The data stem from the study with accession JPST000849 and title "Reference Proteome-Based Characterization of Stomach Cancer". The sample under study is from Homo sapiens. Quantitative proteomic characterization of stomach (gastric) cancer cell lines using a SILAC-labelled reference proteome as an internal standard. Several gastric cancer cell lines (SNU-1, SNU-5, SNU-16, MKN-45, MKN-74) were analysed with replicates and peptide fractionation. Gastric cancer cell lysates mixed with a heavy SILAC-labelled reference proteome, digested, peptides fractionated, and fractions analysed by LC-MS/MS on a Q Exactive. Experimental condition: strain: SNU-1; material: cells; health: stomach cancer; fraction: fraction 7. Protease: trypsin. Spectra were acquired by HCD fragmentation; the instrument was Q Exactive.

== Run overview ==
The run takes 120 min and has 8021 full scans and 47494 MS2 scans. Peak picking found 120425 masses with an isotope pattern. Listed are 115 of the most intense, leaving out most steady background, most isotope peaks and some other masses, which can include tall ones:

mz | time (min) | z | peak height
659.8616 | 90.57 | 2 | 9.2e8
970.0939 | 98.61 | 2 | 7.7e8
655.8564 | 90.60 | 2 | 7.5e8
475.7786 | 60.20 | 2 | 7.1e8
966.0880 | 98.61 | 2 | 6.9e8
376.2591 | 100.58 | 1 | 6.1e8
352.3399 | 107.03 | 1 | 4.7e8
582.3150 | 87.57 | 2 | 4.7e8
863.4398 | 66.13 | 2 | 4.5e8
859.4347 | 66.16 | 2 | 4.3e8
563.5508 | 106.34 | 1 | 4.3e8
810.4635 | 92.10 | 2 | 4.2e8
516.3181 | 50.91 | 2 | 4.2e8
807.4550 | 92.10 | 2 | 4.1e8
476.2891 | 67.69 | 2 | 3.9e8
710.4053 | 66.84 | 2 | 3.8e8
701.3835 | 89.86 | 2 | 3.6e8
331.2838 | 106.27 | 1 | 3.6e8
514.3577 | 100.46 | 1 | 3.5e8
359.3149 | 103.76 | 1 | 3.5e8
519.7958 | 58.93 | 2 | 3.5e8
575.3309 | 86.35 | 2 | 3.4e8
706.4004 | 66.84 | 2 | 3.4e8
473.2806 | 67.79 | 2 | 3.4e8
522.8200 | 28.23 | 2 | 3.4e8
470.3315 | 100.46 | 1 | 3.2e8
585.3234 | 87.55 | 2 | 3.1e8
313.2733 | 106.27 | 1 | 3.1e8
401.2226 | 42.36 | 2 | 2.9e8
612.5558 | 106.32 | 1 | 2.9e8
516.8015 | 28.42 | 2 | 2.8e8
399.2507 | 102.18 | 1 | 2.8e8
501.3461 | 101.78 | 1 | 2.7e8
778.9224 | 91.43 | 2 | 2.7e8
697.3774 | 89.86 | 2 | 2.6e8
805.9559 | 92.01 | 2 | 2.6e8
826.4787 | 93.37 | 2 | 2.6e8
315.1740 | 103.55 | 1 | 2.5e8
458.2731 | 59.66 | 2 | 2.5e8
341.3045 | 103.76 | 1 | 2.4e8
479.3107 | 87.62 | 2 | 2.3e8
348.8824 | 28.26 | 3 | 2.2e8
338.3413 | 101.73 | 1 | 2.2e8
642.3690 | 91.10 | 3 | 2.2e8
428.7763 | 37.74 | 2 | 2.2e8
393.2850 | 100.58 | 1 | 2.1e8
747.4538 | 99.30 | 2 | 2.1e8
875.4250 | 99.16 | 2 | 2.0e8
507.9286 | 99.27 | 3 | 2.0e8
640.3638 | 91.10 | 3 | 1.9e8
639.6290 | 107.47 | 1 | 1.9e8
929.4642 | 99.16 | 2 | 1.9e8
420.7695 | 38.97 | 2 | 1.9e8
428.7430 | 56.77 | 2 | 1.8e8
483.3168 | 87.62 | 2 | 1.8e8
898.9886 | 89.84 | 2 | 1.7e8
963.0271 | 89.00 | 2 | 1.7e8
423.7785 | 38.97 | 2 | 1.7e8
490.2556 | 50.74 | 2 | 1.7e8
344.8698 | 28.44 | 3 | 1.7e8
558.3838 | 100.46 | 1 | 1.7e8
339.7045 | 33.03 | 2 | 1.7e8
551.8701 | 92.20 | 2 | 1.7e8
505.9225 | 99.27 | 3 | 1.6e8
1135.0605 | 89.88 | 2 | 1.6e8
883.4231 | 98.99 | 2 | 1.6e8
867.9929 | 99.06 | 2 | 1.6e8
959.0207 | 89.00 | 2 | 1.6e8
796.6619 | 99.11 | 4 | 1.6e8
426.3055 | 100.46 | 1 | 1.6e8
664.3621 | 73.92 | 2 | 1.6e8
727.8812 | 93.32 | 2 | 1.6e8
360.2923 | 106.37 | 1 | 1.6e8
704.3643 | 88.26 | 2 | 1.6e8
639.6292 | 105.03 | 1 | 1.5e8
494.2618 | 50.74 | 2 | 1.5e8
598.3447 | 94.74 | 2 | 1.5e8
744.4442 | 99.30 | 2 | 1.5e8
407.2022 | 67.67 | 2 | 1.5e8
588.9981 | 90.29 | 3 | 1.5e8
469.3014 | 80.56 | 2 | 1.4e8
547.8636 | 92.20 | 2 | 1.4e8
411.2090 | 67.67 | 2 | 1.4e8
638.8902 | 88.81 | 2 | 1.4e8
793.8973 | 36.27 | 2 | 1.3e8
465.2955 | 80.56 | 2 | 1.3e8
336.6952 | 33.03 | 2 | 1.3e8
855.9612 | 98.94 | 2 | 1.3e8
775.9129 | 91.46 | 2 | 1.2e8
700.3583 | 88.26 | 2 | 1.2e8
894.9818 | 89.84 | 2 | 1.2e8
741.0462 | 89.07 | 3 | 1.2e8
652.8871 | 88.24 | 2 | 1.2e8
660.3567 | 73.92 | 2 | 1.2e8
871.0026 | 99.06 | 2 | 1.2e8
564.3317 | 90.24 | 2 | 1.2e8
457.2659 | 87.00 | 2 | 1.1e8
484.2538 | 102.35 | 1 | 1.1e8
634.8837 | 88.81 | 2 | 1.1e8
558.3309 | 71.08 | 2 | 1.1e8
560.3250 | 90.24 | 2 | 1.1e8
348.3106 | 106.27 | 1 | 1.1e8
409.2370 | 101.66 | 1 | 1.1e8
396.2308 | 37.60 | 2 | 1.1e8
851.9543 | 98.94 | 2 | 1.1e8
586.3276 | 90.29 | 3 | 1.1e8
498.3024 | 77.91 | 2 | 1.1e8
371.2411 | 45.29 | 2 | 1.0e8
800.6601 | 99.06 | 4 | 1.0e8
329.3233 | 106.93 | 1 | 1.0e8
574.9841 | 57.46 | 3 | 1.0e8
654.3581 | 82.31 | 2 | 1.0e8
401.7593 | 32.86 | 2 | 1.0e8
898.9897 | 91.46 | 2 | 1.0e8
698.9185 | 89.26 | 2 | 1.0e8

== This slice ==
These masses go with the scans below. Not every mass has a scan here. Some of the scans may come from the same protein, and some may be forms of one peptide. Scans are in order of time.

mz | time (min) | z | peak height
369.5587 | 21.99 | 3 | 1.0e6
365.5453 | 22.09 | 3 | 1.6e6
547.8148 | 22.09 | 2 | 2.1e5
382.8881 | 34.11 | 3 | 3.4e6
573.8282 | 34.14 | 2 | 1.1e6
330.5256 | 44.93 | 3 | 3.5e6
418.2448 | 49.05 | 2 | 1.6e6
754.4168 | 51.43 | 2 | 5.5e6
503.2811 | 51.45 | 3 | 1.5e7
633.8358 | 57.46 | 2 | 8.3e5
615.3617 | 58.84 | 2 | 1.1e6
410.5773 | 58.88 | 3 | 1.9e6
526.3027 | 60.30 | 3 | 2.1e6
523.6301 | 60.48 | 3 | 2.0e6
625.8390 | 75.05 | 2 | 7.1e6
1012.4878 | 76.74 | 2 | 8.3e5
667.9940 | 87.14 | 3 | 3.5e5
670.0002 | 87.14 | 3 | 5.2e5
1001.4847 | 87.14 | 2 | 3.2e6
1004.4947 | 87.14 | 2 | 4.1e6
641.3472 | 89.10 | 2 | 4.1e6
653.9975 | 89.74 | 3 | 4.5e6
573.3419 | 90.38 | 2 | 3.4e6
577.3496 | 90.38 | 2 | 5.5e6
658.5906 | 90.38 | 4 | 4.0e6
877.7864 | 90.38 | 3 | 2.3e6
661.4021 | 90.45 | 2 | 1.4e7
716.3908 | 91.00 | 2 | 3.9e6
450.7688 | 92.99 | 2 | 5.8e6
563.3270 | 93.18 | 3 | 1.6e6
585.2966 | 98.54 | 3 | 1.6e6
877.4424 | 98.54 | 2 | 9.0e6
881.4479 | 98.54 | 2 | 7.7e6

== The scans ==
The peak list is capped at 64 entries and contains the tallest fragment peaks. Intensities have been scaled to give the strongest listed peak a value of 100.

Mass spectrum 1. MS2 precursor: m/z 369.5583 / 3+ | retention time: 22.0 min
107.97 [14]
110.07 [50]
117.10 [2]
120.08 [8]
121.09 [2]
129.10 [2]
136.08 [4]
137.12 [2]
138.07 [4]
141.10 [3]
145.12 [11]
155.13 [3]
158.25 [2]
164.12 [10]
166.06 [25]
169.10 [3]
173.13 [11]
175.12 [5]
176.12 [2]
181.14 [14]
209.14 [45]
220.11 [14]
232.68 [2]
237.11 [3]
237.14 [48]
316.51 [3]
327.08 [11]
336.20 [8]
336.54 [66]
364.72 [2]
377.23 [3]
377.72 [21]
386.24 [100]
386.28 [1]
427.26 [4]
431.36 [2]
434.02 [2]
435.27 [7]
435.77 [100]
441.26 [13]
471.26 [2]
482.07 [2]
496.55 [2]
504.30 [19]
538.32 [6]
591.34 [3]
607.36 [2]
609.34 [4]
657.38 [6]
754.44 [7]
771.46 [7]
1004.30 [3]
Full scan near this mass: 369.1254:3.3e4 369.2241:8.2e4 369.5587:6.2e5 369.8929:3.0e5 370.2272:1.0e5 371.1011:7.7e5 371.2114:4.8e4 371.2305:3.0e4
Marked peaks:
181.14,y1 +R[+6.0201]
441.26,y3 +PY
771.46,y6 +PAR[+6.0201]
386.24,y6^2+
435.77,y7^2+ +V
336.54,y8^3+ +H
237.14,b2 +VH
336.20,b3 +V
657.38,y5-NH3
754.44,y6-NH3
377.72,y6-NH3^2+
427.26,y7-NH3^2+
209.14,a2
141.10,internal PA-CO
169.10,internal PA
591.34,internal PAR[+6.0201]PY
110.07,imm(H)
136.08,imm(Y)
Potential peptides:
  VHVPAR[+6.0201]PYR[+6.0201], confident
From: Proliferation marker protein Ki-67 (MKI67, P46013)

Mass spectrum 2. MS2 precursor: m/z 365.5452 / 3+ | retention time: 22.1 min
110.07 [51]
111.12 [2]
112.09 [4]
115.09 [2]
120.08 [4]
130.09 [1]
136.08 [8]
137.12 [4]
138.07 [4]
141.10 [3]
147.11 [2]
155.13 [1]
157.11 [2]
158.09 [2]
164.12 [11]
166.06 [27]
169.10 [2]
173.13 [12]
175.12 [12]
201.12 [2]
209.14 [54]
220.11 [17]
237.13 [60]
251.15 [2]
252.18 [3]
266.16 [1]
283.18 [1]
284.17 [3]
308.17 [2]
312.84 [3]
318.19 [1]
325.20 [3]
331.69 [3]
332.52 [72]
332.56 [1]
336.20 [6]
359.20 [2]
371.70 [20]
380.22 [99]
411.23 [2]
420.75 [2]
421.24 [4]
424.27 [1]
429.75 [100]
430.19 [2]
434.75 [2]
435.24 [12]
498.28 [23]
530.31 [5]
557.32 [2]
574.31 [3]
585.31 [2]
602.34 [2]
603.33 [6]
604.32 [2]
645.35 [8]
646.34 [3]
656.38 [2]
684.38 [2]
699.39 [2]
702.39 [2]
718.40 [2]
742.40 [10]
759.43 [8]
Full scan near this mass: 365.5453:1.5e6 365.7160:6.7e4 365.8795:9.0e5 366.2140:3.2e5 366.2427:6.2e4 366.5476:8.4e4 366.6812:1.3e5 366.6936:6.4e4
Compared with scan 1, the neutral mass is about 12.04 Da lighter. Shared peaks include that scan's b2 and b3. Shifted by that mass, divided by the ion's charge: that scan's y6 to 759.43, y6^2+ to 380.22, y7^2+ to 429.75, y8^3+ to 332.52.
Marked peaks:
175.12,y1 +R
435.24,y3 +PY
331.69,y5^2+ +AR
759.43,y6 +P
380.22,y6^2+
429.75,y7^2+ +V
498.28,y8^2+ +H
332.52,y8^3+
237.13,b2 +VH
336.20,b3 +V
157.11,y1-H2O
158.09,y1-NH3
574.31,y4-NH3
645.35,y5-NH3
742.40,y6-NH3
371.70,y6-NH3^2+
421.24,y7-NH3^2+
318.19,b3-H2O
209.14,a2
141.10,internal PA-CO
169.10,internal PA
325.20,internal PAR
424.27,internal VPAR
585.31,internal PARPY
110.07,imm(H)
112.09,imm(R-NH3)
136.08,imm(Y)
Potential peptides:
  VHVPARPYR, confident
From: Proliferation marker protein Ki-67 (MKI67, P46013)

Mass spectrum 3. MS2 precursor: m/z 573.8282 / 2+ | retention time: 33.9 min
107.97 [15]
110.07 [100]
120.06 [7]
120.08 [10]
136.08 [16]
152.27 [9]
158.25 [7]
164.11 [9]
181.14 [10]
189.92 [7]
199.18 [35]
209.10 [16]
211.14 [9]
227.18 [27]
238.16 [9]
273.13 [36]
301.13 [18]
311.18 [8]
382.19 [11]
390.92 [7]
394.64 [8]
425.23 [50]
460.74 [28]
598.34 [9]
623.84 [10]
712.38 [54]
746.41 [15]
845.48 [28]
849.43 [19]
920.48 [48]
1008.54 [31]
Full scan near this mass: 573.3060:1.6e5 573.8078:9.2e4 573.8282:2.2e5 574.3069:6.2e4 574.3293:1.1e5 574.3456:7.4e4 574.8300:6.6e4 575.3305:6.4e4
Marked peaks:
181.14,y1 +R[+6.0201]
238.16,y2 +G
598.34,y5 +NFV
712.38,y6 +N
849.43,y7 +H
425.23,y7^2+
920.48,y8 +A
460.74,y8^2+
227.18,b2 +IL
164.11,y1-NH3
199.18,a2
209.10,internal AH
110.07,imm(H)
120.08,imm(F)
Potential peptides:
  ILAHNNFVGR[+6.0201], confident
From: Insulin-like growth factor 2 mRNA-binding protein 3 (IGF2BP3, O00425) (or a close relative)

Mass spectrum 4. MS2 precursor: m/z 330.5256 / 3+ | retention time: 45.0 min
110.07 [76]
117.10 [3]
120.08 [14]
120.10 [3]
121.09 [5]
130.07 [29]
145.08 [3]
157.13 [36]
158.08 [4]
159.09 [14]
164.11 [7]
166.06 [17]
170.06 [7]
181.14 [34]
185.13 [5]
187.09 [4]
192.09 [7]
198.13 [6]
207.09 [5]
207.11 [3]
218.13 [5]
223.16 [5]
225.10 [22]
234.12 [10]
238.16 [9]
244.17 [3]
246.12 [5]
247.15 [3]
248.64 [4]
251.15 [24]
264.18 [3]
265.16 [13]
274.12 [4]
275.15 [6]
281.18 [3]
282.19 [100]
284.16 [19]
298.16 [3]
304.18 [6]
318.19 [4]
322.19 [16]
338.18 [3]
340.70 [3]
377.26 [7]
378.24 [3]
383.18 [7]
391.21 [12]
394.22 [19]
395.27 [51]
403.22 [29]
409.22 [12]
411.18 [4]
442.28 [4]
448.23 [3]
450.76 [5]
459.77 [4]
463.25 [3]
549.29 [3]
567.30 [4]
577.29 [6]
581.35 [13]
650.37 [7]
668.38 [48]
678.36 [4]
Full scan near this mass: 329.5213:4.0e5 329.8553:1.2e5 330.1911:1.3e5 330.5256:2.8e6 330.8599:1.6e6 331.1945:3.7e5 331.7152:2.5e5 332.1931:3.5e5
Marked peaks:
181.14,y1 +R[+6.0201]
282.19,y2 +T
395.27,y3 +L
581.35,y4 +W
668.38,y5 +S
403.22,y6^2+ +H
459.77,y7^2+ +I
185.13,b2 +AI
322.19,b3 +H
409.22,b4 +S
298.16,b5^2+ +W
164.11,y1-NH3
264.18,y2-H2O
265.16,y2-NH3
377.26,y3-H2O
378.24,y3-NH3
650.37,y5-H2O
394.22,y6-H2O^2+
450.76,y7-H2O^2+
304.18,b3-H2O
391.21,b4-H2O
577.29,b5-H2O
157.13,a2
207.09,internal HS-H2O
223.16,internal IH-CO
225.10,internal HS
246.12,internal SW-CO
251.15,internal IH
274.12,internal SW
338.18,internal IHS
411.18,internal HSW
110.07,imm(H)
159.09,imm(W)
Potential peptides:
  AIHSWLTR[+6.0201], confident
From: Proteasome subunit beta type-4 (PSMB4, P28070)

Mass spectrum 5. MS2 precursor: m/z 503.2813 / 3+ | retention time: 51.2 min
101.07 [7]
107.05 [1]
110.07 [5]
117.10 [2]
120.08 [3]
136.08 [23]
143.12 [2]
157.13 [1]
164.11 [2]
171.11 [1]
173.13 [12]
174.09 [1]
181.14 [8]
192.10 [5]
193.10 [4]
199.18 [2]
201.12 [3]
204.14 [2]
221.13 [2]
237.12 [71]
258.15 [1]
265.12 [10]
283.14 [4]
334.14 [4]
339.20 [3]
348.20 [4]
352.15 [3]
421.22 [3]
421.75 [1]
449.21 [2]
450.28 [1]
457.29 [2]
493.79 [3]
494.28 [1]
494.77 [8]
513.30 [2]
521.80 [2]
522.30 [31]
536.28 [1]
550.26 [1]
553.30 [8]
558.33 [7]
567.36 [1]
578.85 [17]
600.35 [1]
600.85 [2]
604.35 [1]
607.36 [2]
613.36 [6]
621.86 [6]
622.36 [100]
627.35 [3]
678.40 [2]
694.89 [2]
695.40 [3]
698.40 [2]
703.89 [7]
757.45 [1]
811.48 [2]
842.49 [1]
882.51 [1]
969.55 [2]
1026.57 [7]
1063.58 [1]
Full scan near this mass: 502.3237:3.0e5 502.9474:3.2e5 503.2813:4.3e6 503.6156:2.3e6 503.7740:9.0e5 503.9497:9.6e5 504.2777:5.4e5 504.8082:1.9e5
Marked peaks:
181.14,y1 +R[+6.0201]
553.30,y5
450.28,y8^2+ +ALR[+6.0201]
493.79,y9^2+ +S
522.30,y10^2+ +G
578.85,y11^2+ +L
622.36,y12^2+ +S
703.89,y13^2+ +Y
265.12,b2 +TY
352.15,b3 +S
164.11,y1-NH3
536.28,y5-NH3
698.40,y6-NH3
811.48,y7-NH3
882.51,y8-NH3
969.55,y9-NH3
1026.57,y10-NH3
513.30,y10-H2O^2+
613.36,y12-H2O^2+
694.89,y13-H2O^2+
334.14,b3-H2O
237.12,a2
143.12,internal LG-CO
171.11,internal LG
173.13,internal SL-CO
201.12,internal SL
258.15,internal SLG
136.08,imm(Y)
Potential peptides:
  TYSLGSALR[+6.0201]PSTSR[+6.0201], confident
From: Vimentin (VIM, P08670)

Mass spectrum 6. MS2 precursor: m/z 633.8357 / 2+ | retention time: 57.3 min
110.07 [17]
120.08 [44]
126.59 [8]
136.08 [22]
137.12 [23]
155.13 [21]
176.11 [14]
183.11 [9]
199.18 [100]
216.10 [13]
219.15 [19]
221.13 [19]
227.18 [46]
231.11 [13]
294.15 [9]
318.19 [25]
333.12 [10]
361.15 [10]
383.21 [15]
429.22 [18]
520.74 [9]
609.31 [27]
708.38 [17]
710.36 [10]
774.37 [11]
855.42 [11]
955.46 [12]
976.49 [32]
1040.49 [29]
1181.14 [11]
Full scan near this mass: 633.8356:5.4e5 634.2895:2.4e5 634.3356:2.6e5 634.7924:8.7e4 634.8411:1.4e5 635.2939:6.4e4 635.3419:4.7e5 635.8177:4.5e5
Marked peaks:
155.13,y1 +K[+8.0142]
318.19,y2 +Y
609.31,y4 +YQ
708.38,y5 +V
855.42,y6 +M[+15.9949]
1040.49,y8 +AN
227.18,b2 +LL
137.12,y1-H2O
429.22,y3-NH3
199.18,a2
333.12,internal ANM[+15.9949]
361.15,internal NM[+15.9949]V
136.08,imm(Y)
Potential peptides:
  LLANM[+15.9949]VYQYK[+8.0142], confident
From: Proteasome subunit beta type-5 (PSMB5, P28074)

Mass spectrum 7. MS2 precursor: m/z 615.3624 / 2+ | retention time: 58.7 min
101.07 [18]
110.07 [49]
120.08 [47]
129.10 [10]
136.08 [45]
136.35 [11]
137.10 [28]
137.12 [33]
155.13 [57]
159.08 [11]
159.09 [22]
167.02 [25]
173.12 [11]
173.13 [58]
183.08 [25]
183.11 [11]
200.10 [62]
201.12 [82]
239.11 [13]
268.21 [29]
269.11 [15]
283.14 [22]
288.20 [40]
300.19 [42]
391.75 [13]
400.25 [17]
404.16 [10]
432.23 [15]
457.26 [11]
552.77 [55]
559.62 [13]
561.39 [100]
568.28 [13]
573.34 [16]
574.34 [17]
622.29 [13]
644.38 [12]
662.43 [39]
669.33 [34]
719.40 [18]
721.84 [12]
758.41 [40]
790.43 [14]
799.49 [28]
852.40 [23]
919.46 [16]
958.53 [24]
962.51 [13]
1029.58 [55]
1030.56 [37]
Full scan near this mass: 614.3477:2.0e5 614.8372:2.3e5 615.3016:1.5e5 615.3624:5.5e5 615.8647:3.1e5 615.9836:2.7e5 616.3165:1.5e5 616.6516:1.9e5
Marked peaks:
155.13,y1 +K[+8.0142]
268.21,y2 +L
561.39,y5 +PPV
662.43,y6 +T
799.49,y7 +H
400.25,y7^2+
201.12,b2 +SL
300.19,b3 +V
669.33,b6 +MHT
432.23,b8^2+ +PP
962.51,b9 +V
137.12,y1-H2O
457.26,y8-NH3^2+
183.11,b2-H2O
173.13,a2
239.11,internal HT
269.11,internal MH
110.07,imm(H)
Potential peptides:
  SLVMHTPPVLK[+8.0142], confident
From: Proliferation marker protein Ki-67 (MKI67, P46013)

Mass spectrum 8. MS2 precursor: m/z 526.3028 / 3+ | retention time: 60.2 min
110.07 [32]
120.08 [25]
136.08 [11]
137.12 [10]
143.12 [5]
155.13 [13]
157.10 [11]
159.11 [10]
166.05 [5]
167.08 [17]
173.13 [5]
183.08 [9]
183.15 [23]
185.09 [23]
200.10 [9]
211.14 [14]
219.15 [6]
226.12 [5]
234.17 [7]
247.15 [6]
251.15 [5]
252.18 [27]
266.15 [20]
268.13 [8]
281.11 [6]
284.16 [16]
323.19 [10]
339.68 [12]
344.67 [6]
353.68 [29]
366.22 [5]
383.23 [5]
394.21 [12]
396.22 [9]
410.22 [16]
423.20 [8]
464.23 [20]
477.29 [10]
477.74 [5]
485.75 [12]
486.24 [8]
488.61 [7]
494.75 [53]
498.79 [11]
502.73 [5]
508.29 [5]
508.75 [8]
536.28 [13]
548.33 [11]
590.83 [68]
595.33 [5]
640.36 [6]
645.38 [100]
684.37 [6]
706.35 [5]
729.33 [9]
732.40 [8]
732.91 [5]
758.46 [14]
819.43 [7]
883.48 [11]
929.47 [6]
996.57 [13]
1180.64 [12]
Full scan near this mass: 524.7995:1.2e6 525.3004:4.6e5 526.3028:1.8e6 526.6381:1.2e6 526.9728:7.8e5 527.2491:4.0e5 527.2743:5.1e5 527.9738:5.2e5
Marked peaks:
155.13,y1 +K[+8.0142]
252.18,y2 +P
477.29,y5 +GPA
548.33,y6 +A
645.38,y7 +P
323.19,y7^2+
758.46,y8 +L
996.57,y10 +TH
498.79,y10^2+
1180.64,y12 +PS
590.83,y12^2+
640.36,y13^2+ +V
732.40,y15^2+ +PS
488.61,y15^3+
211.14,b2 +LP
819.43,b8
410.22,b8^2+
137.12,y1-H2O
234.17,y2-H2O
266.15,y6-NH3^2+
183.15,a2
157.10,internal PS-CO
167.08,internal PS-H2O
185.09,internal PS
226.12,internal PAG
251.15,internal HL
284.16,internal PSV
394.21,internal PAGPA
423.20,internal PSTH
536.28,internal PSTHL
110.07,imm(H)
Potential peptides:
  LPSVPSTHLPAGPAPK[+8.0142], confident
From: Charged multivesicular body protein 4a (CHMP4A, Q9BY43)

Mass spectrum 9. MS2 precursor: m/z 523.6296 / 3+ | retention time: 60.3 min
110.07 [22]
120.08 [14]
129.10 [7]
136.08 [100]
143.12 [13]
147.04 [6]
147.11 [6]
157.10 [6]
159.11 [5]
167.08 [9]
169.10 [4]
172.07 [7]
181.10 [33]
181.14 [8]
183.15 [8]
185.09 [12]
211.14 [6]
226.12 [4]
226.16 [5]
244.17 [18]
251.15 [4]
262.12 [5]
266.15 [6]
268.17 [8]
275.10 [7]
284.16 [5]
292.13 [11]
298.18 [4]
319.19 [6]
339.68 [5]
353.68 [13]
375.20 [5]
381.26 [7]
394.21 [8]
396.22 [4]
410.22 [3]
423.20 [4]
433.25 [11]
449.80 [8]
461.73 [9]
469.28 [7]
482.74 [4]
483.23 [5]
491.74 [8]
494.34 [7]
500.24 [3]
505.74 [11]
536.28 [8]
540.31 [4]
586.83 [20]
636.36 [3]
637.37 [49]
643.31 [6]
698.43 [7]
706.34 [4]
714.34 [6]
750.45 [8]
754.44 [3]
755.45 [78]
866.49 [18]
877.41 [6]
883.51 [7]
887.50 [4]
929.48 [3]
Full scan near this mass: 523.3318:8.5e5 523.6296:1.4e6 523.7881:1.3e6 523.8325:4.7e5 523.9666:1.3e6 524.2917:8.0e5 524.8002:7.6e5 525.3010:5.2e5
Relative to scan 8, the neutral mass is about 8.02 Da lighter. The peaks in common include that scan's b2 and b8^2+. Moved by the same mass: that scan's y1 to 147.11, y2 to 244.17, y5 to 469.28, y6 to 540.31, y7 to 637.37.
Marked peaks:
147.11,y1 +K
244.17,y2 +P
469.28,y5 +GPA
540.31,y6 +A
637.37,y7 +P
319.19,y7^2+
750.45,y8 +L
887.50,y9 +H
586.83,y12^2+ +PST
636.36,y13^2+ +V
211.14,b2 +LP
298.18,b3 +S
410.22,b8^2+
129.10,y1-H2O
226.16,y2-H2O
183.15,a2
226.12,internal PAG
266.15,internal PAP
284.16,internal PSV
394.21,internal PAGPA
423.20,internal PSTH
536.28,internal PSTHL
110.07,imm(H)
Potential peptides:
  LPSVPSTHLPAGPAPK, confident
From: Charged multivesicular body protein 4a (CHMP4A, Q9BY43)

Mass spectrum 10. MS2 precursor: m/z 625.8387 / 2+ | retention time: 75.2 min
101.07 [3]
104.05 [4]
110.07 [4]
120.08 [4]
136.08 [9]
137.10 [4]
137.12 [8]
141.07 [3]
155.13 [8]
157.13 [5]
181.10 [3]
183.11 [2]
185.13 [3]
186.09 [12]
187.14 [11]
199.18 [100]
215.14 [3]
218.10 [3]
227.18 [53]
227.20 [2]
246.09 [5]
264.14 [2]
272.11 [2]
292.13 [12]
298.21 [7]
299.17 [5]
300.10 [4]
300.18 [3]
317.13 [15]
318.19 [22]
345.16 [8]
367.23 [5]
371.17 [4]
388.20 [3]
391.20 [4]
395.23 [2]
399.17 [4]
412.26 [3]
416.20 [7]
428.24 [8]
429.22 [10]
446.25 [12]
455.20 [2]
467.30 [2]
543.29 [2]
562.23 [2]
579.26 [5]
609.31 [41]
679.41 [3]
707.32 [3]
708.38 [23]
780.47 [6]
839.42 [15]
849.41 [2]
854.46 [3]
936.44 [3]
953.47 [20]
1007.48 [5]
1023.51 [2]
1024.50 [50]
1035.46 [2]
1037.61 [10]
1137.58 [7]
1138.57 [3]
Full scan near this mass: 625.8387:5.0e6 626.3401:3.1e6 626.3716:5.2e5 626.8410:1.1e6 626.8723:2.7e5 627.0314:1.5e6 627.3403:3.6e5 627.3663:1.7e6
Relative to scan 6, the neutral mass is about 15.99 Da lighter. The peaks in common include that scan's b2, y1, y2, y4 and y5. Shifted by that mass: scan 6's y6 to 839.42, y8 to 1024.50.
Marked peaks:
155.13,y1 +K[+8.0142]
318.19,y2 +Y
446.25,y3 +Q
609.31,y4 +Y
708.38,y5 +V
839.42,y6 +M
953.47,y7 +N
1024.50,y8 +A
1137.58,y9 +L
227.18,b2 +LL
298.21,b3 +A
412.26,b4 +N
543.29,b5 +M
137.12,y1-H2O
300.18,y2-H2O
428.24,y3-H2O
429.22,y3-NH3
936.44,y7-NH3
1007.48,y8-NH3
395.23,b4-NH3
199.18,a2
157.13,internal LA-CO
185.13,internal LA
186.09,internal AN
218.10,internal NM-CO
246.09,internal NM
264.14,internal YQ-CO
292.13,internal YQ
299.17,internal LAN
317.13,internal ANM
345.16,internal NMV
391.20,internal VYQ
416.20,internal ANMV
455.20,internal YQY
101.07,imm(Q)
104.05,imm(M)
136.08,imm(Y)
Potential peptides:
  LLANMVYQYK[+8.0142], confident
From: Proteasome subunit beta type-5 (PSMB5, P28074)

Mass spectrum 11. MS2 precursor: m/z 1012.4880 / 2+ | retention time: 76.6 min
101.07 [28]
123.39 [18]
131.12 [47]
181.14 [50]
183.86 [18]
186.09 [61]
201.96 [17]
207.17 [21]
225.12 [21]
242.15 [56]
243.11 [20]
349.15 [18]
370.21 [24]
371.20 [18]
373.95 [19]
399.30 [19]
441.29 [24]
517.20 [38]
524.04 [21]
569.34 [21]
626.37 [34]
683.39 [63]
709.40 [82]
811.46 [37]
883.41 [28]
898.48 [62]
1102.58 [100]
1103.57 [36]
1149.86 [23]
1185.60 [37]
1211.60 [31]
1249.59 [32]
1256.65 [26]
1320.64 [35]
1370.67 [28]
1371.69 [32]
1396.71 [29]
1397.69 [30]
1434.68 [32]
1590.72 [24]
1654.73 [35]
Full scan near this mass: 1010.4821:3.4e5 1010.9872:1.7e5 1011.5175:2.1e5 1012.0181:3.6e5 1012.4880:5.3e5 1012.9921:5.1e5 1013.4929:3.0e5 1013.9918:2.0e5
Marked peaks:
181.14,y1 +R[+6.0201]
441.29,y3 +FL
626.37,y5 +GQ
683.39,y6 +G
811.46,y7 +Q
898.48,y8 +S
1102.58,y10 +GF
1249.59,y11 +M[+15.9949]
1320.64,y12 +A
1434.68,y13 +N
242.15,b2 +LQ
370.21,b3 +Q
1185.60,y11-CH4SO
1256.65,y12-CH4SO
883.41,y16-NH3^2+
225.12,b2-NH3
186.09,internal QG
243.11,internal QGG
101.07,imm(Q)
Potential peptides:
  LQQGYNAM[+15.9949]GFSQGGQFLR[+6.0201], confident
From: Palmitoyl-protein thioesterase 1 (PPT1, P50897)

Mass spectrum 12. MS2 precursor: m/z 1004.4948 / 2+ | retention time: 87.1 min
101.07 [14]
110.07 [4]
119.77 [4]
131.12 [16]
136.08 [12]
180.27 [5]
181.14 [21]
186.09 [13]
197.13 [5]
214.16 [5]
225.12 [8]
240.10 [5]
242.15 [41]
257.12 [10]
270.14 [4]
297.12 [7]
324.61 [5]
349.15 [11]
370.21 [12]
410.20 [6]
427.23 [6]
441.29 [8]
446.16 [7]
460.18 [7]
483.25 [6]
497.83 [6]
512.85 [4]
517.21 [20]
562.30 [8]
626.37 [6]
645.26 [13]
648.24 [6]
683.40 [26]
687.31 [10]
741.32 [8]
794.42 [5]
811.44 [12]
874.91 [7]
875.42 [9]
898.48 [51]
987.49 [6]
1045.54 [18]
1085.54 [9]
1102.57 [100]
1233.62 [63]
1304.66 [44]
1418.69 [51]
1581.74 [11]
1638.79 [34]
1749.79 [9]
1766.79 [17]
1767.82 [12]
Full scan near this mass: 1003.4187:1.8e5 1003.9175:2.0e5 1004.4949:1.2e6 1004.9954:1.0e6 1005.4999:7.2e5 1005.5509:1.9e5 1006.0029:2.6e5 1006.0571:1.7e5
Compared with scan 11, the neutral mass is about 15.99 Da lighter. The peaks in common include that scan's b3, y1, y3, y5, y6, y7, y8 and y10. Shifted by that mass: that scan's y11 to 1233.62, y12 to 1304.66, y13 to 1418.69.
Marked peaks:
181.14,y1 +R[+6.0201]
441.29,y3 +FL
626.37,y5 +GQ
683.40,y6 +G
811.44,y7 +Q
898.48,y8 +S
1045.54,y9 +F
1102.57,y10 +G
1233.62,y11 +M
1304.66,y12 +A
1418.69,y13 +N
1581.74,y14 +Y
1638.79,y15 +G
242.15,b2 +LQ
370.21,b3 +Q
427.23,b4 +G
794.42,y7-NH3
1085.54,y10-NH3
1749.79,y16-NH3
874.91,y16-H2O^2+
875.42,y16-NH3^2+
225.12,b2-NH3
410.20,b4-NH3
687.31,b6-NH3
214.16,a2
186.09,internal QG
257.12,internal QQ
349.15,internal QGY
101.07,imm(Q)
136.08,imm(Y)
Potential peptides:
  LQQGYNAMGFSQGGQFLR[+6.0201], confident
From: Palmitoyl-protein thioesterase 1 (PPT1, P50897)

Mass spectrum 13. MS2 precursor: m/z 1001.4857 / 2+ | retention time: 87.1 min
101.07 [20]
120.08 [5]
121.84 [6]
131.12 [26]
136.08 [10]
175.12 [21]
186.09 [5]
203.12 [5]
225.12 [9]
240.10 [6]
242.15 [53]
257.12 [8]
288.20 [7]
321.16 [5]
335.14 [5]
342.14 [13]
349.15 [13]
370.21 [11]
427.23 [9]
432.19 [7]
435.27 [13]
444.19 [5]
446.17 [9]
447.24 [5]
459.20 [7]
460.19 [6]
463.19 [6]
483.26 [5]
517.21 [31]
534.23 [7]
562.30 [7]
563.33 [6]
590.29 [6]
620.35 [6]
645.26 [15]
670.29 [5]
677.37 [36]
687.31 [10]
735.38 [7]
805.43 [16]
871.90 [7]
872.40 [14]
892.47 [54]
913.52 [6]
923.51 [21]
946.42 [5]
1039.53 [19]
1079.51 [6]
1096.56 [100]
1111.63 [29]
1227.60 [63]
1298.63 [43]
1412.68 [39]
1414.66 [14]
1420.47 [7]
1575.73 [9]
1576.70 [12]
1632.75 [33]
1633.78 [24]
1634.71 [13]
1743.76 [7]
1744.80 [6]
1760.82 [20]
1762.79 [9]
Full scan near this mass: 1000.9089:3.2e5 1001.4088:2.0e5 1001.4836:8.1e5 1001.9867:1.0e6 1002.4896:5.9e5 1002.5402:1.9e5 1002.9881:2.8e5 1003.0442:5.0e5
Compared with scan 12, this peptide measures about 6.02 Da lighter. Recurring here: that scan's b2, b3 and b4. Shifted by that mass: scan 12's y1 to 175.12, y3 to 435.27, y5 to 620.35, y6 to 677.37, y7 to 805.43.
Marked peaks:
175.12,y1 +R
288.20,y2 +L
435.27,y3 +F
563.33,y4 +Q
620.35,y5 +G
677.37,y6 +G
805.43,y7 +Q
892.47,y8 +S
1039.53,y9 +F
1096.56,y10 +G
1227.60,y11 +M
1298.63,y12 +A
1412.68,y13 +N
1575.73,y14 +Y
1632.75,y15 +G
1760.82,y16 +Q
242.15,b2 +LQ
370.21,b3 +Q
427.23,b4 +G
590.29,b5 +Y
872.40,y16-NH3^2+
225.12,b2-NH3
687.31,b6-NH3
562.30,a5
186.09,internal QG
257.12,internal QQ
335.14,internal GYN
349.15,internal QGY
463.19,internal QGYN
101.07,imm(Q)
120.08,imm(F)
136.08,imm(Y)
Potential peptides:
  LQQGYNAMGFSQGGQFLR, confident
From: Palmitoyl-protein thioesterase 1 (PPT1, P50897)

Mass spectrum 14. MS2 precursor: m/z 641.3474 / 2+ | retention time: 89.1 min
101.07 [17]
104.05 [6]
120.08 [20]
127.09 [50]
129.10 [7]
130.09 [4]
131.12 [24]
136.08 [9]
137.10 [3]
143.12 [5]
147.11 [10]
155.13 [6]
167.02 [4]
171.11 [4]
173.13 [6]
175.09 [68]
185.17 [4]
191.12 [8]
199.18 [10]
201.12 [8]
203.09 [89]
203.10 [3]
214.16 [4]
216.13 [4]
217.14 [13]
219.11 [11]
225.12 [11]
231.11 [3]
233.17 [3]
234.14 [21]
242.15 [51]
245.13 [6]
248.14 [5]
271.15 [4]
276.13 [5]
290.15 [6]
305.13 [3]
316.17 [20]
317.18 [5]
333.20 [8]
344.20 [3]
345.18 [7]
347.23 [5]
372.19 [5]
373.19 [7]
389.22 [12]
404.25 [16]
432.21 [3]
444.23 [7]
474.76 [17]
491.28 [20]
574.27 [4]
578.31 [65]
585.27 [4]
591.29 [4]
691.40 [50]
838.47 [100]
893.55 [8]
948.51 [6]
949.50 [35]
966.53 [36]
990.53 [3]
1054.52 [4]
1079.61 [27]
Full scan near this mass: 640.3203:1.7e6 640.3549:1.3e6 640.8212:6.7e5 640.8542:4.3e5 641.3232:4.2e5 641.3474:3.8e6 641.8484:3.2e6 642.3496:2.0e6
Marked peaks:
147.11,y1 +K
234.14,y2 +S
347.23,y3 +L
404.25,y4 +G
491.28,y5 +S
578.31,y6 +S
691.40,y7 +I
838.47,y8 +F
966.53,y9 +Q
1079.61,y10 +L
203.09,b2 +AM
316.17,b3 +L
444.23,b4 +Q
591.29,b5 +F
129.10,y1-H2O
130.09,y1-NH3
216.13,y2-H2O
948.51,y9-H2O
949.50,y9-NH3
474.76,y9-H2O^2+
574.27,b5-NH3
175.09,a2
143.12,internal GL-CO
171.11,internal GL
173.13,internal IS-CO
201.12,internal IS
214.16,internal LQ-CO
217.14,internal ML-CO
242.15,internal LQ
245.13,internal ML
248.14,internal QF-CO
276.13,internal QF
345.18,internal ISSG
373.19,internal MLQ
389.22,internal LQF
101.07,imm(Q)
104.05,imm(M)
120.08,imm(F)
Potential peptides:
  AMLQFISSGLSK, confident
From: Aconitate hydratase, mitochondrial (ACO2, Q99798)

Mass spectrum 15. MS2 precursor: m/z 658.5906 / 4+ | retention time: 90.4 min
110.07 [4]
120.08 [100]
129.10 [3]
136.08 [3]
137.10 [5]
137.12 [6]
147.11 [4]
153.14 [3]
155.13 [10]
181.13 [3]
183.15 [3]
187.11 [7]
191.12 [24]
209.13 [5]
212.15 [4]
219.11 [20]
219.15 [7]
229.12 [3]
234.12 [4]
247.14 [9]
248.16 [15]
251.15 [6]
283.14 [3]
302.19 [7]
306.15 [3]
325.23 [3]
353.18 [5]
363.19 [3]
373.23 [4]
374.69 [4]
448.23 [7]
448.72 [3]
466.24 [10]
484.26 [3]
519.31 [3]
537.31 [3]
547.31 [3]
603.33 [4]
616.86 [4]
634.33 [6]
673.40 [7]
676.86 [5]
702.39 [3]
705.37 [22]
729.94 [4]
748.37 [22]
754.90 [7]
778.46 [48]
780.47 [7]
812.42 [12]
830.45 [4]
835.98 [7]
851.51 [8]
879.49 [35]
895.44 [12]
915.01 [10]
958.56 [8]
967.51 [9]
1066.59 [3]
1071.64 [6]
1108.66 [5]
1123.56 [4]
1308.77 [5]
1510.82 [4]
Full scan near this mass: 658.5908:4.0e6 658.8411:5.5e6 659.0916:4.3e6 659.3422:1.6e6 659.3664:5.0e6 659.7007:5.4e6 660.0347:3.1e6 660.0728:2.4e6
Marked peaks:
155.13,y1 +K[+8.0142]
302.19,y2 +F
373.23,y3 +A
603.33,y5 +TE
702.39,y6 +V
830.45,y7 +Q
967.51,y8 +H
484.26,y8^2+
1066.59,y9 +V
676.86,y13^2+
705.37,y14^2+ +G
754.90,y15^2+ +V
812.42,y16^2+ +D
251.15,b2 +LH
466.24,b5 +GGT
634.33,b7 +PA
748.37,b8 +N
374.69,b8^2+
895.44,b9 +F
1123.56,b11 +LD
137.12,y1-H2O
191.12,internal AF-CO
219.11,internal AF
229.12,internal LD
283.14,internal PAN
110.07,imm(H)
120.08,imm(F)
Potential peptides:
  LHGGTPANFLDVGGGATVHQVTEAFK[+8.0142], confident
From: Succinate--CoA ligase [ADP-forming] subunit beta, mitochondrial (SUCLA2, Q9P2R7)

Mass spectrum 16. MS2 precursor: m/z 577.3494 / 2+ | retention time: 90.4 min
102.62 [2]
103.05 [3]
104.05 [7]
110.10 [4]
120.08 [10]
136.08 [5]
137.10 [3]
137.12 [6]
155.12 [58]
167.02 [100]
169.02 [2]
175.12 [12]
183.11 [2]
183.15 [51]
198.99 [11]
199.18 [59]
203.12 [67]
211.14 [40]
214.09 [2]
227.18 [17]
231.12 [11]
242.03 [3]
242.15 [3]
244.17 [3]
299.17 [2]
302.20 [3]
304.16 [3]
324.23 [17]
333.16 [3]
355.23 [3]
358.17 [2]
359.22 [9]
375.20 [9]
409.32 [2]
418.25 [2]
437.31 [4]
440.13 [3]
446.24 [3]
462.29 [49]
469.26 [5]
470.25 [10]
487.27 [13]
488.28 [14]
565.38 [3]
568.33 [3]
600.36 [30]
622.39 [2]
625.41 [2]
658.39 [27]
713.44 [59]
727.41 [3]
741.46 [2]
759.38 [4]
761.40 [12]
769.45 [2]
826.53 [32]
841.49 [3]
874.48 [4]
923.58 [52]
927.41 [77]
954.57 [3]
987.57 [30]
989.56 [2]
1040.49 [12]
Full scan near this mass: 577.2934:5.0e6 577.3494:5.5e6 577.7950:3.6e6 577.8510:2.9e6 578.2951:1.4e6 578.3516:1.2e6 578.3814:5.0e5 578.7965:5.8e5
Marked peaks:
302.20,y2 +FK[+8.0142]
359.22,y3 +G
487.27,y4 +Q
600.36,y5 +I
713.44,y6 +I
826.53,y7 +L
923.58,y8 +P
462.29,y8^2+
231.12,b2 +VM
137.12,y1-H2O
469.26,y4-H2O
470.25,y4-NH3
203.12,a2
299.17,internal IQG
324.23,internal PLI
333.16,internal QGF
355.23,internal IIQ
437.31,internal PLII
446.24,internal IQGF
565.38,internal PLIIQ
622.39,internal PLIIQG
104.05,imm(M)
120.08,imm(F)
Potential peptides:
  VMPLIIQGFK[+8.0142], confident
From: Selenide, water dikinase 1 (SEPHS1, P49903)

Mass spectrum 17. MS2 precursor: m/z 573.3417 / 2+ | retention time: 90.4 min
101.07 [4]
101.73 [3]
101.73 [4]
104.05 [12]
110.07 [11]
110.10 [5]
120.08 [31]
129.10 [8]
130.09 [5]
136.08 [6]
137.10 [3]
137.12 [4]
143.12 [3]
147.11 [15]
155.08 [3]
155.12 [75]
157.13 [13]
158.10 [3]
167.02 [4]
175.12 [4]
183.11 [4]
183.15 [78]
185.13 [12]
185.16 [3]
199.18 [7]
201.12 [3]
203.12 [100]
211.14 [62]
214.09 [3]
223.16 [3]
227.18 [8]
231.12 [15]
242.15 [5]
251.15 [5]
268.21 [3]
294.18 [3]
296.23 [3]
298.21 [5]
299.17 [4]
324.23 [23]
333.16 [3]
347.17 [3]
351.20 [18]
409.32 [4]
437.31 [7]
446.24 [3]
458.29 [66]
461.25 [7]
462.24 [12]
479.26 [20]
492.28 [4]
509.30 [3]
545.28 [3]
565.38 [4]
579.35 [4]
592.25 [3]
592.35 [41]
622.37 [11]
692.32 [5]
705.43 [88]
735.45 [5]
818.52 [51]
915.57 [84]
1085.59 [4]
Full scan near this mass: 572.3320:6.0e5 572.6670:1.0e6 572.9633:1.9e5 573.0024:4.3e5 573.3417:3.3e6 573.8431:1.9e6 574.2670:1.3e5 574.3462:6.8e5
Relative to scan 16, this peptide measures about 8.02 Da lighter. Shared peaks include scan 16's b2. Moved by the same mass: scan 16's y2 to 294.18, y3 to 351.20, y4 to 479.26, y5 to 592.35, y6 to 705.43.
Marked peaks:
147.11,y1 +K
294.18,y2 +F
351.20,y3 +G
479.26,y4 +Q
592.35,y5 +I
705.43,y6 +I
818.52,y7 +L
915.57,y8 +P
458.29,y8^2+
231.12,b2 +VM
129.10,y1-H2O
130.09,y1-NH3
461.25,y4-H2O
462.24,y4-NH3
203.12,a2
183.15,internal PL-CO
199.18,internal LI-CO
211.14,internal PL
227.18,internal LI
242.15,internal IQ
299.17,internal IQG
324.23,internal PLI
333.16,internal QGF
437.31,internal PLII
446.24,internal IQGF
101.07,imm(Q)
104.05,imm(M)
120.08,imm(F)
Potential peptides:
  VMPLIIQGFK, confident
From: Selenide, water dikinase 1 (SEPHS1, P49903)

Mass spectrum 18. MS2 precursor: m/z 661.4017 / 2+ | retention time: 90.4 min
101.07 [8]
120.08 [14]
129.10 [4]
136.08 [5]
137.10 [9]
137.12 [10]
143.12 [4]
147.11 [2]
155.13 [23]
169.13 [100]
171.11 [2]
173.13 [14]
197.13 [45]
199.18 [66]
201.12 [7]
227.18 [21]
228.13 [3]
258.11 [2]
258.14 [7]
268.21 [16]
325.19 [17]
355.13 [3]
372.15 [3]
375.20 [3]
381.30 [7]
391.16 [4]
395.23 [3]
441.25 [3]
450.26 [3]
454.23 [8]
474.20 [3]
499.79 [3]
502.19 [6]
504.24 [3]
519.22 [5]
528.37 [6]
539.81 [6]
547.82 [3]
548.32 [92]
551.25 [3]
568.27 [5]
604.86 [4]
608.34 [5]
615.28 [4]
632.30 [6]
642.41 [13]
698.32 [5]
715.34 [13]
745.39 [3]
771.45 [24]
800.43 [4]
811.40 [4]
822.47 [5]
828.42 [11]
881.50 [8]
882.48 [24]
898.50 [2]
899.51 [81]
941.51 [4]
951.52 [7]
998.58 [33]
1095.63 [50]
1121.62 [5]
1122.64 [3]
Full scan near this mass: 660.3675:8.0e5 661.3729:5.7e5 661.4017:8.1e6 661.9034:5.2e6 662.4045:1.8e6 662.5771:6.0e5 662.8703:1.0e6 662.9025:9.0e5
Marked peaks:
155.13,y1 +K[+8.0142]
268.21,y2 +L
381.30,y3 +L
528.37,y4 +F
642.41,y5 +N
771.45,y6 +E
899.51,y7 +Q
450.26,y7^2+
998.58,y8 +V
499.79,y8^2+
1095.63,y9 +P
548.32,y9^2+
604.86,y10^2+ +L
227.18,b2 +LL
941.51,b8
137.12,y1-H2O
881.50,y7-H2O
882.48,y7-NH3
441.25,y7-H2O^2+
539.81,y9-NH3^2+
199.18,a2
169.13,internal PV-CO
197.13,internal PV
228.13,internal VQ
258.11,internal QE
325.19,internal PVQ
372.15,internal QEN
375.20,internal NFL
391.16,internal ENF
454.23,internal PVQE
504.24,internal ENFL
519.22,internal QENF
568.27,internal PVQEN
715.34,internal PVQENF
101.07,imm(Q)
120.08,imm(F)
Potential peptides:
  LLPVQENFLLK[+8.0142], confident
From: Calretinin (CALB2, P22676) (or a close relative)

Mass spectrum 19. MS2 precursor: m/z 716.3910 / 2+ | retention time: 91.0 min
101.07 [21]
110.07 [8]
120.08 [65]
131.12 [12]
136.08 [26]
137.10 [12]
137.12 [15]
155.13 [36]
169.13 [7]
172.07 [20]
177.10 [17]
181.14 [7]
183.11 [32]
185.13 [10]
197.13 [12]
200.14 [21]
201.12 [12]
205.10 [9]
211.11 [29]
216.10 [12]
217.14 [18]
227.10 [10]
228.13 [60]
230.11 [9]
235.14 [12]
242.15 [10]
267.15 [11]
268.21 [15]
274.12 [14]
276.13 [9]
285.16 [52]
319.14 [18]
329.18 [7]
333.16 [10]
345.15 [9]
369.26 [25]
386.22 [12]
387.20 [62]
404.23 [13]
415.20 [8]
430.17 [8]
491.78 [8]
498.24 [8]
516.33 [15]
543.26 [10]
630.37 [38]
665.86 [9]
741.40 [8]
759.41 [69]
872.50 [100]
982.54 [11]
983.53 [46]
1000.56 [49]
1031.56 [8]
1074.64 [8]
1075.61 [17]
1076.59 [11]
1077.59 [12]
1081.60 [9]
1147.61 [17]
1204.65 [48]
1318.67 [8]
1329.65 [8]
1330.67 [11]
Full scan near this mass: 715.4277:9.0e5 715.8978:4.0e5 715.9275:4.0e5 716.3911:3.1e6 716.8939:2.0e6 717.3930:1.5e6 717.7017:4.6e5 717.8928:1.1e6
Marked peaks:
155.13,y1 +K[+8.0142]
268.21,y2 +L
369.26,y3 +T
516.33,y4 +F
630.37,y5 +N
759.41,y6 +E
872.50,y7 +L
1000.56,y8 +Q
1204.65,y10 +GF
228.13,b2 +LN
285.16,b3 +G
137.12,y1-H2O
741.40,y6-H2O
983.53,y8-NH3
491.78,y8-H2O^2+
211.11,b2-NH3
267.15,b3-H2O
543.26,b5-NH3
200.14,a2
172.07,internal NG
177.10,internal GF-CO
205.10,internal GF
242.15,internal QL
276.13,internal FQ
319.14,internal NGF
333.16,internal GFQ
101.07,imm(Q)
120.08,imm(F)
Potential peptides:
  LNGFQLENFTLK[+8.0142], confident
From: Insulin-like growth factor 2 mRNA-binding protein 3 (IGF2BP3, O00425)

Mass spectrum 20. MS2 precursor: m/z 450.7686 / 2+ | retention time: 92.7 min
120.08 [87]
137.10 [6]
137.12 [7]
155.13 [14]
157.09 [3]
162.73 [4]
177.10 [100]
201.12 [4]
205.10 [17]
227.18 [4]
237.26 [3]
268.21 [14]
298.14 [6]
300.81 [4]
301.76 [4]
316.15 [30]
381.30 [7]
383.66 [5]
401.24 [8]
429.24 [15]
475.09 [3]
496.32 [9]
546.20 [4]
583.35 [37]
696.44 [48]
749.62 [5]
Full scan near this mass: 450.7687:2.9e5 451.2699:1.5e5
Marked peaks:
155.13,y1 +K[+8.0142]
268.21,y2 +L
381.30,y3 +L
496.32,y4 +D
583.35,y5 +S
696.44,y6 +L
205.10,b2 +GF
137.12,y1-H2O
177.10,a2
201.12,internal LS
227.18,internal LL
298.14,internal LSD-H2O
316.15,internal LSD
429.24,internal LSDL
120.08,imm(F)
Potential peptides:
  GFLSDLLK[+8.0142], confident
From: Calretinin (CALB2, P22676)

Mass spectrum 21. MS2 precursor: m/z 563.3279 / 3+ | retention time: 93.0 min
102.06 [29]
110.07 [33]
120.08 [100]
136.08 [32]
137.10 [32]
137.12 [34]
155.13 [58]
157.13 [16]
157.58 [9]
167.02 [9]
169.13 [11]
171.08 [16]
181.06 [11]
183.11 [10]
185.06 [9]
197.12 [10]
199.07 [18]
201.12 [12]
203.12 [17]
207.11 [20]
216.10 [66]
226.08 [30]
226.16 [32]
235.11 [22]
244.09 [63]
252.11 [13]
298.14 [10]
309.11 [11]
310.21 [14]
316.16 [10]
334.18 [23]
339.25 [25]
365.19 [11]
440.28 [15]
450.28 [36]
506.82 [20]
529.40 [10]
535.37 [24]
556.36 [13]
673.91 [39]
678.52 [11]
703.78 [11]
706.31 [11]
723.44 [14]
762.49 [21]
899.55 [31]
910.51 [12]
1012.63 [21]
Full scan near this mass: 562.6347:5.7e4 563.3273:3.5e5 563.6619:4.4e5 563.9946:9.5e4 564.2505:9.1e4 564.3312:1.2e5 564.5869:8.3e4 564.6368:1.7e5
Marked peaks:
155.13,y1 +K[+8.0142]
226.16,y2 +A
339.25,y3 +L
535.37,y5 +PV
762.49,y7 +NL
899.55,y8 +H
450.28,y8^2+
1012.63,y9 +I
506.82,y9^2+
556.36,y10^2+ +V
244.09,b2 +NE
137.12,y1-H2O
226.08,b2-H2O
216.10,a2
207.11,internal SF-CO
235.11,internal SF
252.11,internal HN
310.21,internal LPV
316.16,internal VSF-H2O
334.18,internal VSF
365.19,internal IHN
102.06,imm(E)
110.07,imm(H)
120.08,imm(F)
Potential peptides:
  NEVSFVIHNLPVLAK[+8.0142], confident
From: Selenide, water dikinase 1 (SEPHS1, P49903)

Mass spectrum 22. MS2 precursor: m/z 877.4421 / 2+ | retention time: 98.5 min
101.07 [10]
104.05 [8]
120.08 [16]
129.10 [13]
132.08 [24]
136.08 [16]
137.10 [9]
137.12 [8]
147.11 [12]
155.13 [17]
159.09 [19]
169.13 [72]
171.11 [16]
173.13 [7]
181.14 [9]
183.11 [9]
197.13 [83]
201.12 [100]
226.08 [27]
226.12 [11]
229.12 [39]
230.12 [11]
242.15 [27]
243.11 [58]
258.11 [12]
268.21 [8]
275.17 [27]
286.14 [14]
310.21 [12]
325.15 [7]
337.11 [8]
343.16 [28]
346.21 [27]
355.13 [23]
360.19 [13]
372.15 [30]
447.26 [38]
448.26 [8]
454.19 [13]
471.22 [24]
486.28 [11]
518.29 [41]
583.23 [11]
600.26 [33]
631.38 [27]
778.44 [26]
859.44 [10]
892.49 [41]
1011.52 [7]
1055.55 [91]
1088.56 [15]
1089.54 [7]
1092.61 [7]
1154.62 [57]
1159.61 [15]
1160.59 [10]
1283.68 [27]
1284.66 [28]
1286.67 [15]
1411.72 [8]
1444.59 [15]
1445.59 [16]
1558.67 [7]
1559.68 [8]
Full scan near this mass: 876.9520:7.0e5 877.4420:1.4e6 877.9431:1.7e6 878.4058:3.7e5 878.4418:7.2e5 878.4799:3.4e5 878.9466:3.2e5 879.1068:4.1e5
Marked peaks:
147.11,y1 +K
275.17,y3 +GA
346.21,y4 +A
447.26,y5 +T
518.29,y6 +A
631.38,y7 +L
778.44,y8 +F
892.49,y9 +N
1055.55,y10 +Y
1154.62,y11 +V
1411.72,y13 +QE
229.12,b2 +DI
343.16,b3 +N
471.22,b4 +Q
600.26,b5 +E
129.10,y1-H2O
325.15,b3-H2O
454.19,b4-NH3
583.23,b5-NH3
201.12,a2
230.12,internal TAG
243.11,internal NQ
258.11,internal QE
372.15,internal NQE
101.07,imm(Q)
120.08,imm(F)
136.08,imm(Y)
Potential peptides:
  DINQEVYNFLATAGAK, confident
From: Aconitate hydratase, mitochondrial (ACO2, Q99798)

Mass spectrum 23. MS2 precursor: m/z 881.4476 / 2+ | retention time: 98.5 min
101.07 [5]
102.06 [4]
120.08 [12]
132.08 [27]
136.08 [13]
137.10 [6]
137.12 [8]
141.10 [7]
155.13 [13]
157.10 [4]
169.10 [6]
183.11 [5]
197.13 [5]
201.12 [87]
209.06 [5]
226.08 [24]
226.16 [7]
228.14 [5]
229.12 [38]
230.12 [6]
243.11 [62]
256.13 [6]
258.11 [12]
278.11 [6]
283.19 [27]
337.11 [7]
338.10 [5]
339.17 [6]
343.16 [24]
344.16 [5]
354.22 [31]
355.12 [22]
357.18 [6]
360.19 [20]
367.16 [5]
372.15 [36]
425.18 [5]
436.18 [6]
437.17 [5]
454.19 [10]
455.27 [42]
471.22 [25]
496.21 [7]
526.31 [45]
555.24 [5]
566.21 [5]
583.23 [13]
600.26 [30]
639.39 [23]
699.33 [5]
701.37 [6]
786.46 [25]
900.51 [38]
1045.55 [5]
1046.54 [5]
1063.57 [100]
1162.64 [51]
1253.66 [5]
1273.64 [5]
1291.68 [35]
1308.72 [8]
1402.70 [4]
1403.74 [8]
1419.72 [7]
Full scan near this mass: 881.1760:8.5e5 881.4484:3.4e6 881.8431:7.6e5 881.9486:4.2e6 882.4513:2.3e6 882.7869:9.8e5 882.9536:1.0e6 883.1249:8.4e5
Compared with scan 22, the neutral mass is about 8.01 Da heavier. Recurring here: that scan's b2, b3, b4 and b5. Moved by the same mass: that scan's y1 to 155.13, y3 to 283.19, y4 to 354.22, y5 to 455.27, y6 to 526.31.
Marked peaks:
155.13,y1 +K[+8.0142]
226.16,y2 +A
283.19,y3 +G
354.22,y4 +A
455.27,y5 +T
526.31,y6 +A
639.39,y7 +L
786.46,y8 +F
900.51,y9 +N
1063.57,y10 +Y
1162.64,y11 +V
1291.68,y12 +E
229.12,b2 +DI
343.16,b3 +N
471.22,b4 +Q
600.26,b5 +E
699.33,b6 +V
137.12,y1-H2O
1045.55,y10-H2O
1046.54,y10-NH3
1402.70,y13-NH3
701.37,y13-H2O^2+
454.19,b4-NH3
583.23,b5-NH3
201.12,a2
228.14,internal IN
243.11,internal NQ
258.11,internal QE
278.11,internal YN
339.17,internal QEV-H2O
357.18,internal QEV
372.15,internal NQE
425.18,internal YNF
101.07,imm(Q)
102.06,imm(E)
120.08,imm(F)
136.08,imm(Y)
Potential peptides:
  DINQEVYNFLATAGAK[+8.0142], confident
From: Aconitate hydratase, mitochondrial (ACO2, Q99798)

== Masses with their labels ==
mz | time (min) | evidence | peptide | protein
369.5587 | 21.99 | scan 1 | VHVPAR[+6.0201]PYR[+6.0201] | MKI67
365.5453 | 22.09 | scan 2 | VHVPARPYR | MKI67
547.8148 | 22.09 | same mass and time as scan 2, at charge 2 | VHVPARPYR | MKI67
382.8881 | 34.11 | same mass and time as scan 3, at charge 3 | ILAHNNFVGR[+6.0201] | IGF2BP3 (or a close relative)
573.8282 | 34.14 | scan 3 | ILAHNNFVGR[+6.0201] | IGF2BP3 (or a close relative)
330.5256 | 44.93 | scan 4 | AIHSWLTR[+6.0201] | PSMB4
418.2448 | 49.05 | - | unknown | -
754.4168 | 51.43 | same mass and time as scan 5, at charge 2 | TYSLGSALR[+6.0201]PSTSR[+6.0201] | VIM
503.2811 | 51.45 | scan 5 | TYSLGSALR[+6.0201]PSTSR[+6.0201] | VIM
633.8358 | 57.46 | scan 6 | LLANM[+15.9949]VYQYK[+8.0142] | PSMB5
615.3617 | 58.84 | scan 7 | SLVMHTPPVLK[+8.0142] | MKI67
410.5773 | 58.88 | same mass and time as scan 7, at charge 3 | SLVMHTPPVLK[+8.0142] | MKI67
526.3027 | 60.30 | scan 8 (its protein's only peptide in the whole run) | LPSVPSTHLPAGPAPK[+8.0142] | CHMP4A (rests on one peptide)
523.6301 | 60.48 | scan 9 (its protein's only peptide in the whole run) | LPSVPSTHLPAGPAPK | CHMP4A (rests on one peptide)
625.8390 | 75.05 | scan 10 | LLANMVYQYK[+8.0142] | PSMB5
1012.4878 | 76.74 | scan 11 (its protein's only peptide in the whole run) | LQQGYNAM[+15.9949]GFSQGGQFLR[+6.0201] | PPT1 (rests on one peptide)
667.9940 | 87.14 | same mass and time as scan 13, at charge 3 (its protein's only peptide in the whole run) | LQQGYNAMGFSQGGQFLR | PPT1 (rests on one peptide)
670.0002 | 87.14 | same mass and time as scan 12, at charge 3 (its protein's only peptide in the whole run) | LQQGYNAMGFSQGGQFLR[+6.0201] | PPT1 (rests on one peptide)
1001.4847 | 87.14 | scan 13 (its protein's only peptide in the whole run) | LQQGYNAMGFSQGGQFLR | PPT1 (rests on one peptide)
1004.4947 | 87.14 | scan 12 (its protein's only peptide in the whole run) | LQQGYNAMGFSQGGQFLR[+6.0201] | PPT1 (rests on one peptide)
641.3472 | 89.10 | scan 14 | AMLQFISSGLSK | ACO2
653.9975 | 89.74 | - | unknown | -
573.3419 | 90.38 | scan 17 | VMPLIIQGFK | SEPHS1
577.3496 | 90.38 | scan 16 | VMPLIIQGFK[+8.0142] | SEPHS1
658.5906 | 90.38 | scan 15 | LHGGTPANFLDVGGGATVHQVTEAFK[+8.0142] | SUCLA2
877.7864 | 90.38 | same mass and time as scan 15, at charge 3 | LHGGTPANFLDVGGGATVHQVTEAFK[+8.0142] | SUCLA2
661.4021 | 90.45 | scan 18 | LLPVQENFLLK[+8.0142] | CALB2 (or a close relative)
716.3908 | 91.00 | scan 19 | LNGFQLENFTLK[+8.0142] | IGF2BP3
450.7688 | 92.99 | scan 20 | GFLSDLLK[+8.0142] | CALB2
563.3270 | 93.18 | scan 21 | NEVSFVIHNLPVLAK[+8.0142] | SEPHS1
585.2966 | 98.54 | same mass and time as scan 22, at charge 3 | DINQEVYNFLATAGAK | ACO2
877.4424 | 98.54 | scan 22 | DINQEVYNFLATAGAK | ACO2
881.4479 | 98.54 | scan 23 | DINQEVYNFLATAGAK[+8.0142] | ACO2

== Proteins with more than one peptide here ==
- Scans 1, 2 and 7: 2 peptides of Proliferation marker protein Ki-67 (MKI67, P46013). These scans cover residues 538-548 and 727-735 of its 3256 residues.
- Scans 3 and 19: 2 peptides of Insulin-like growth factor 2 mRNA-binding protein 3 (IGF2BP3, O00425). These scans cover residues 139-150 and 281-290 of its 579 residues. 1 of the peptides could also come from a close relative.
- Scans 14, 22 and 23: 2 peptides of Aconitate hydratase, mitochondrial (ACO2, Q99798). These scans cover residues 106-117 and 145-160 of its 780 residues.
- Scans 16, 17 and 21: 2 peptides of Selenide, water dikinase 1 (SEPHS1, P49903). These scans cover residues 140-149 and 284-298 of its 392 residues.
- Scans 18 and 20: 2 peptides of Calretinin (CALB2, P22676). These scans cover residues 134-141 and 179-189 of its 271 residues. 1 of the peptides could also come from a close relative.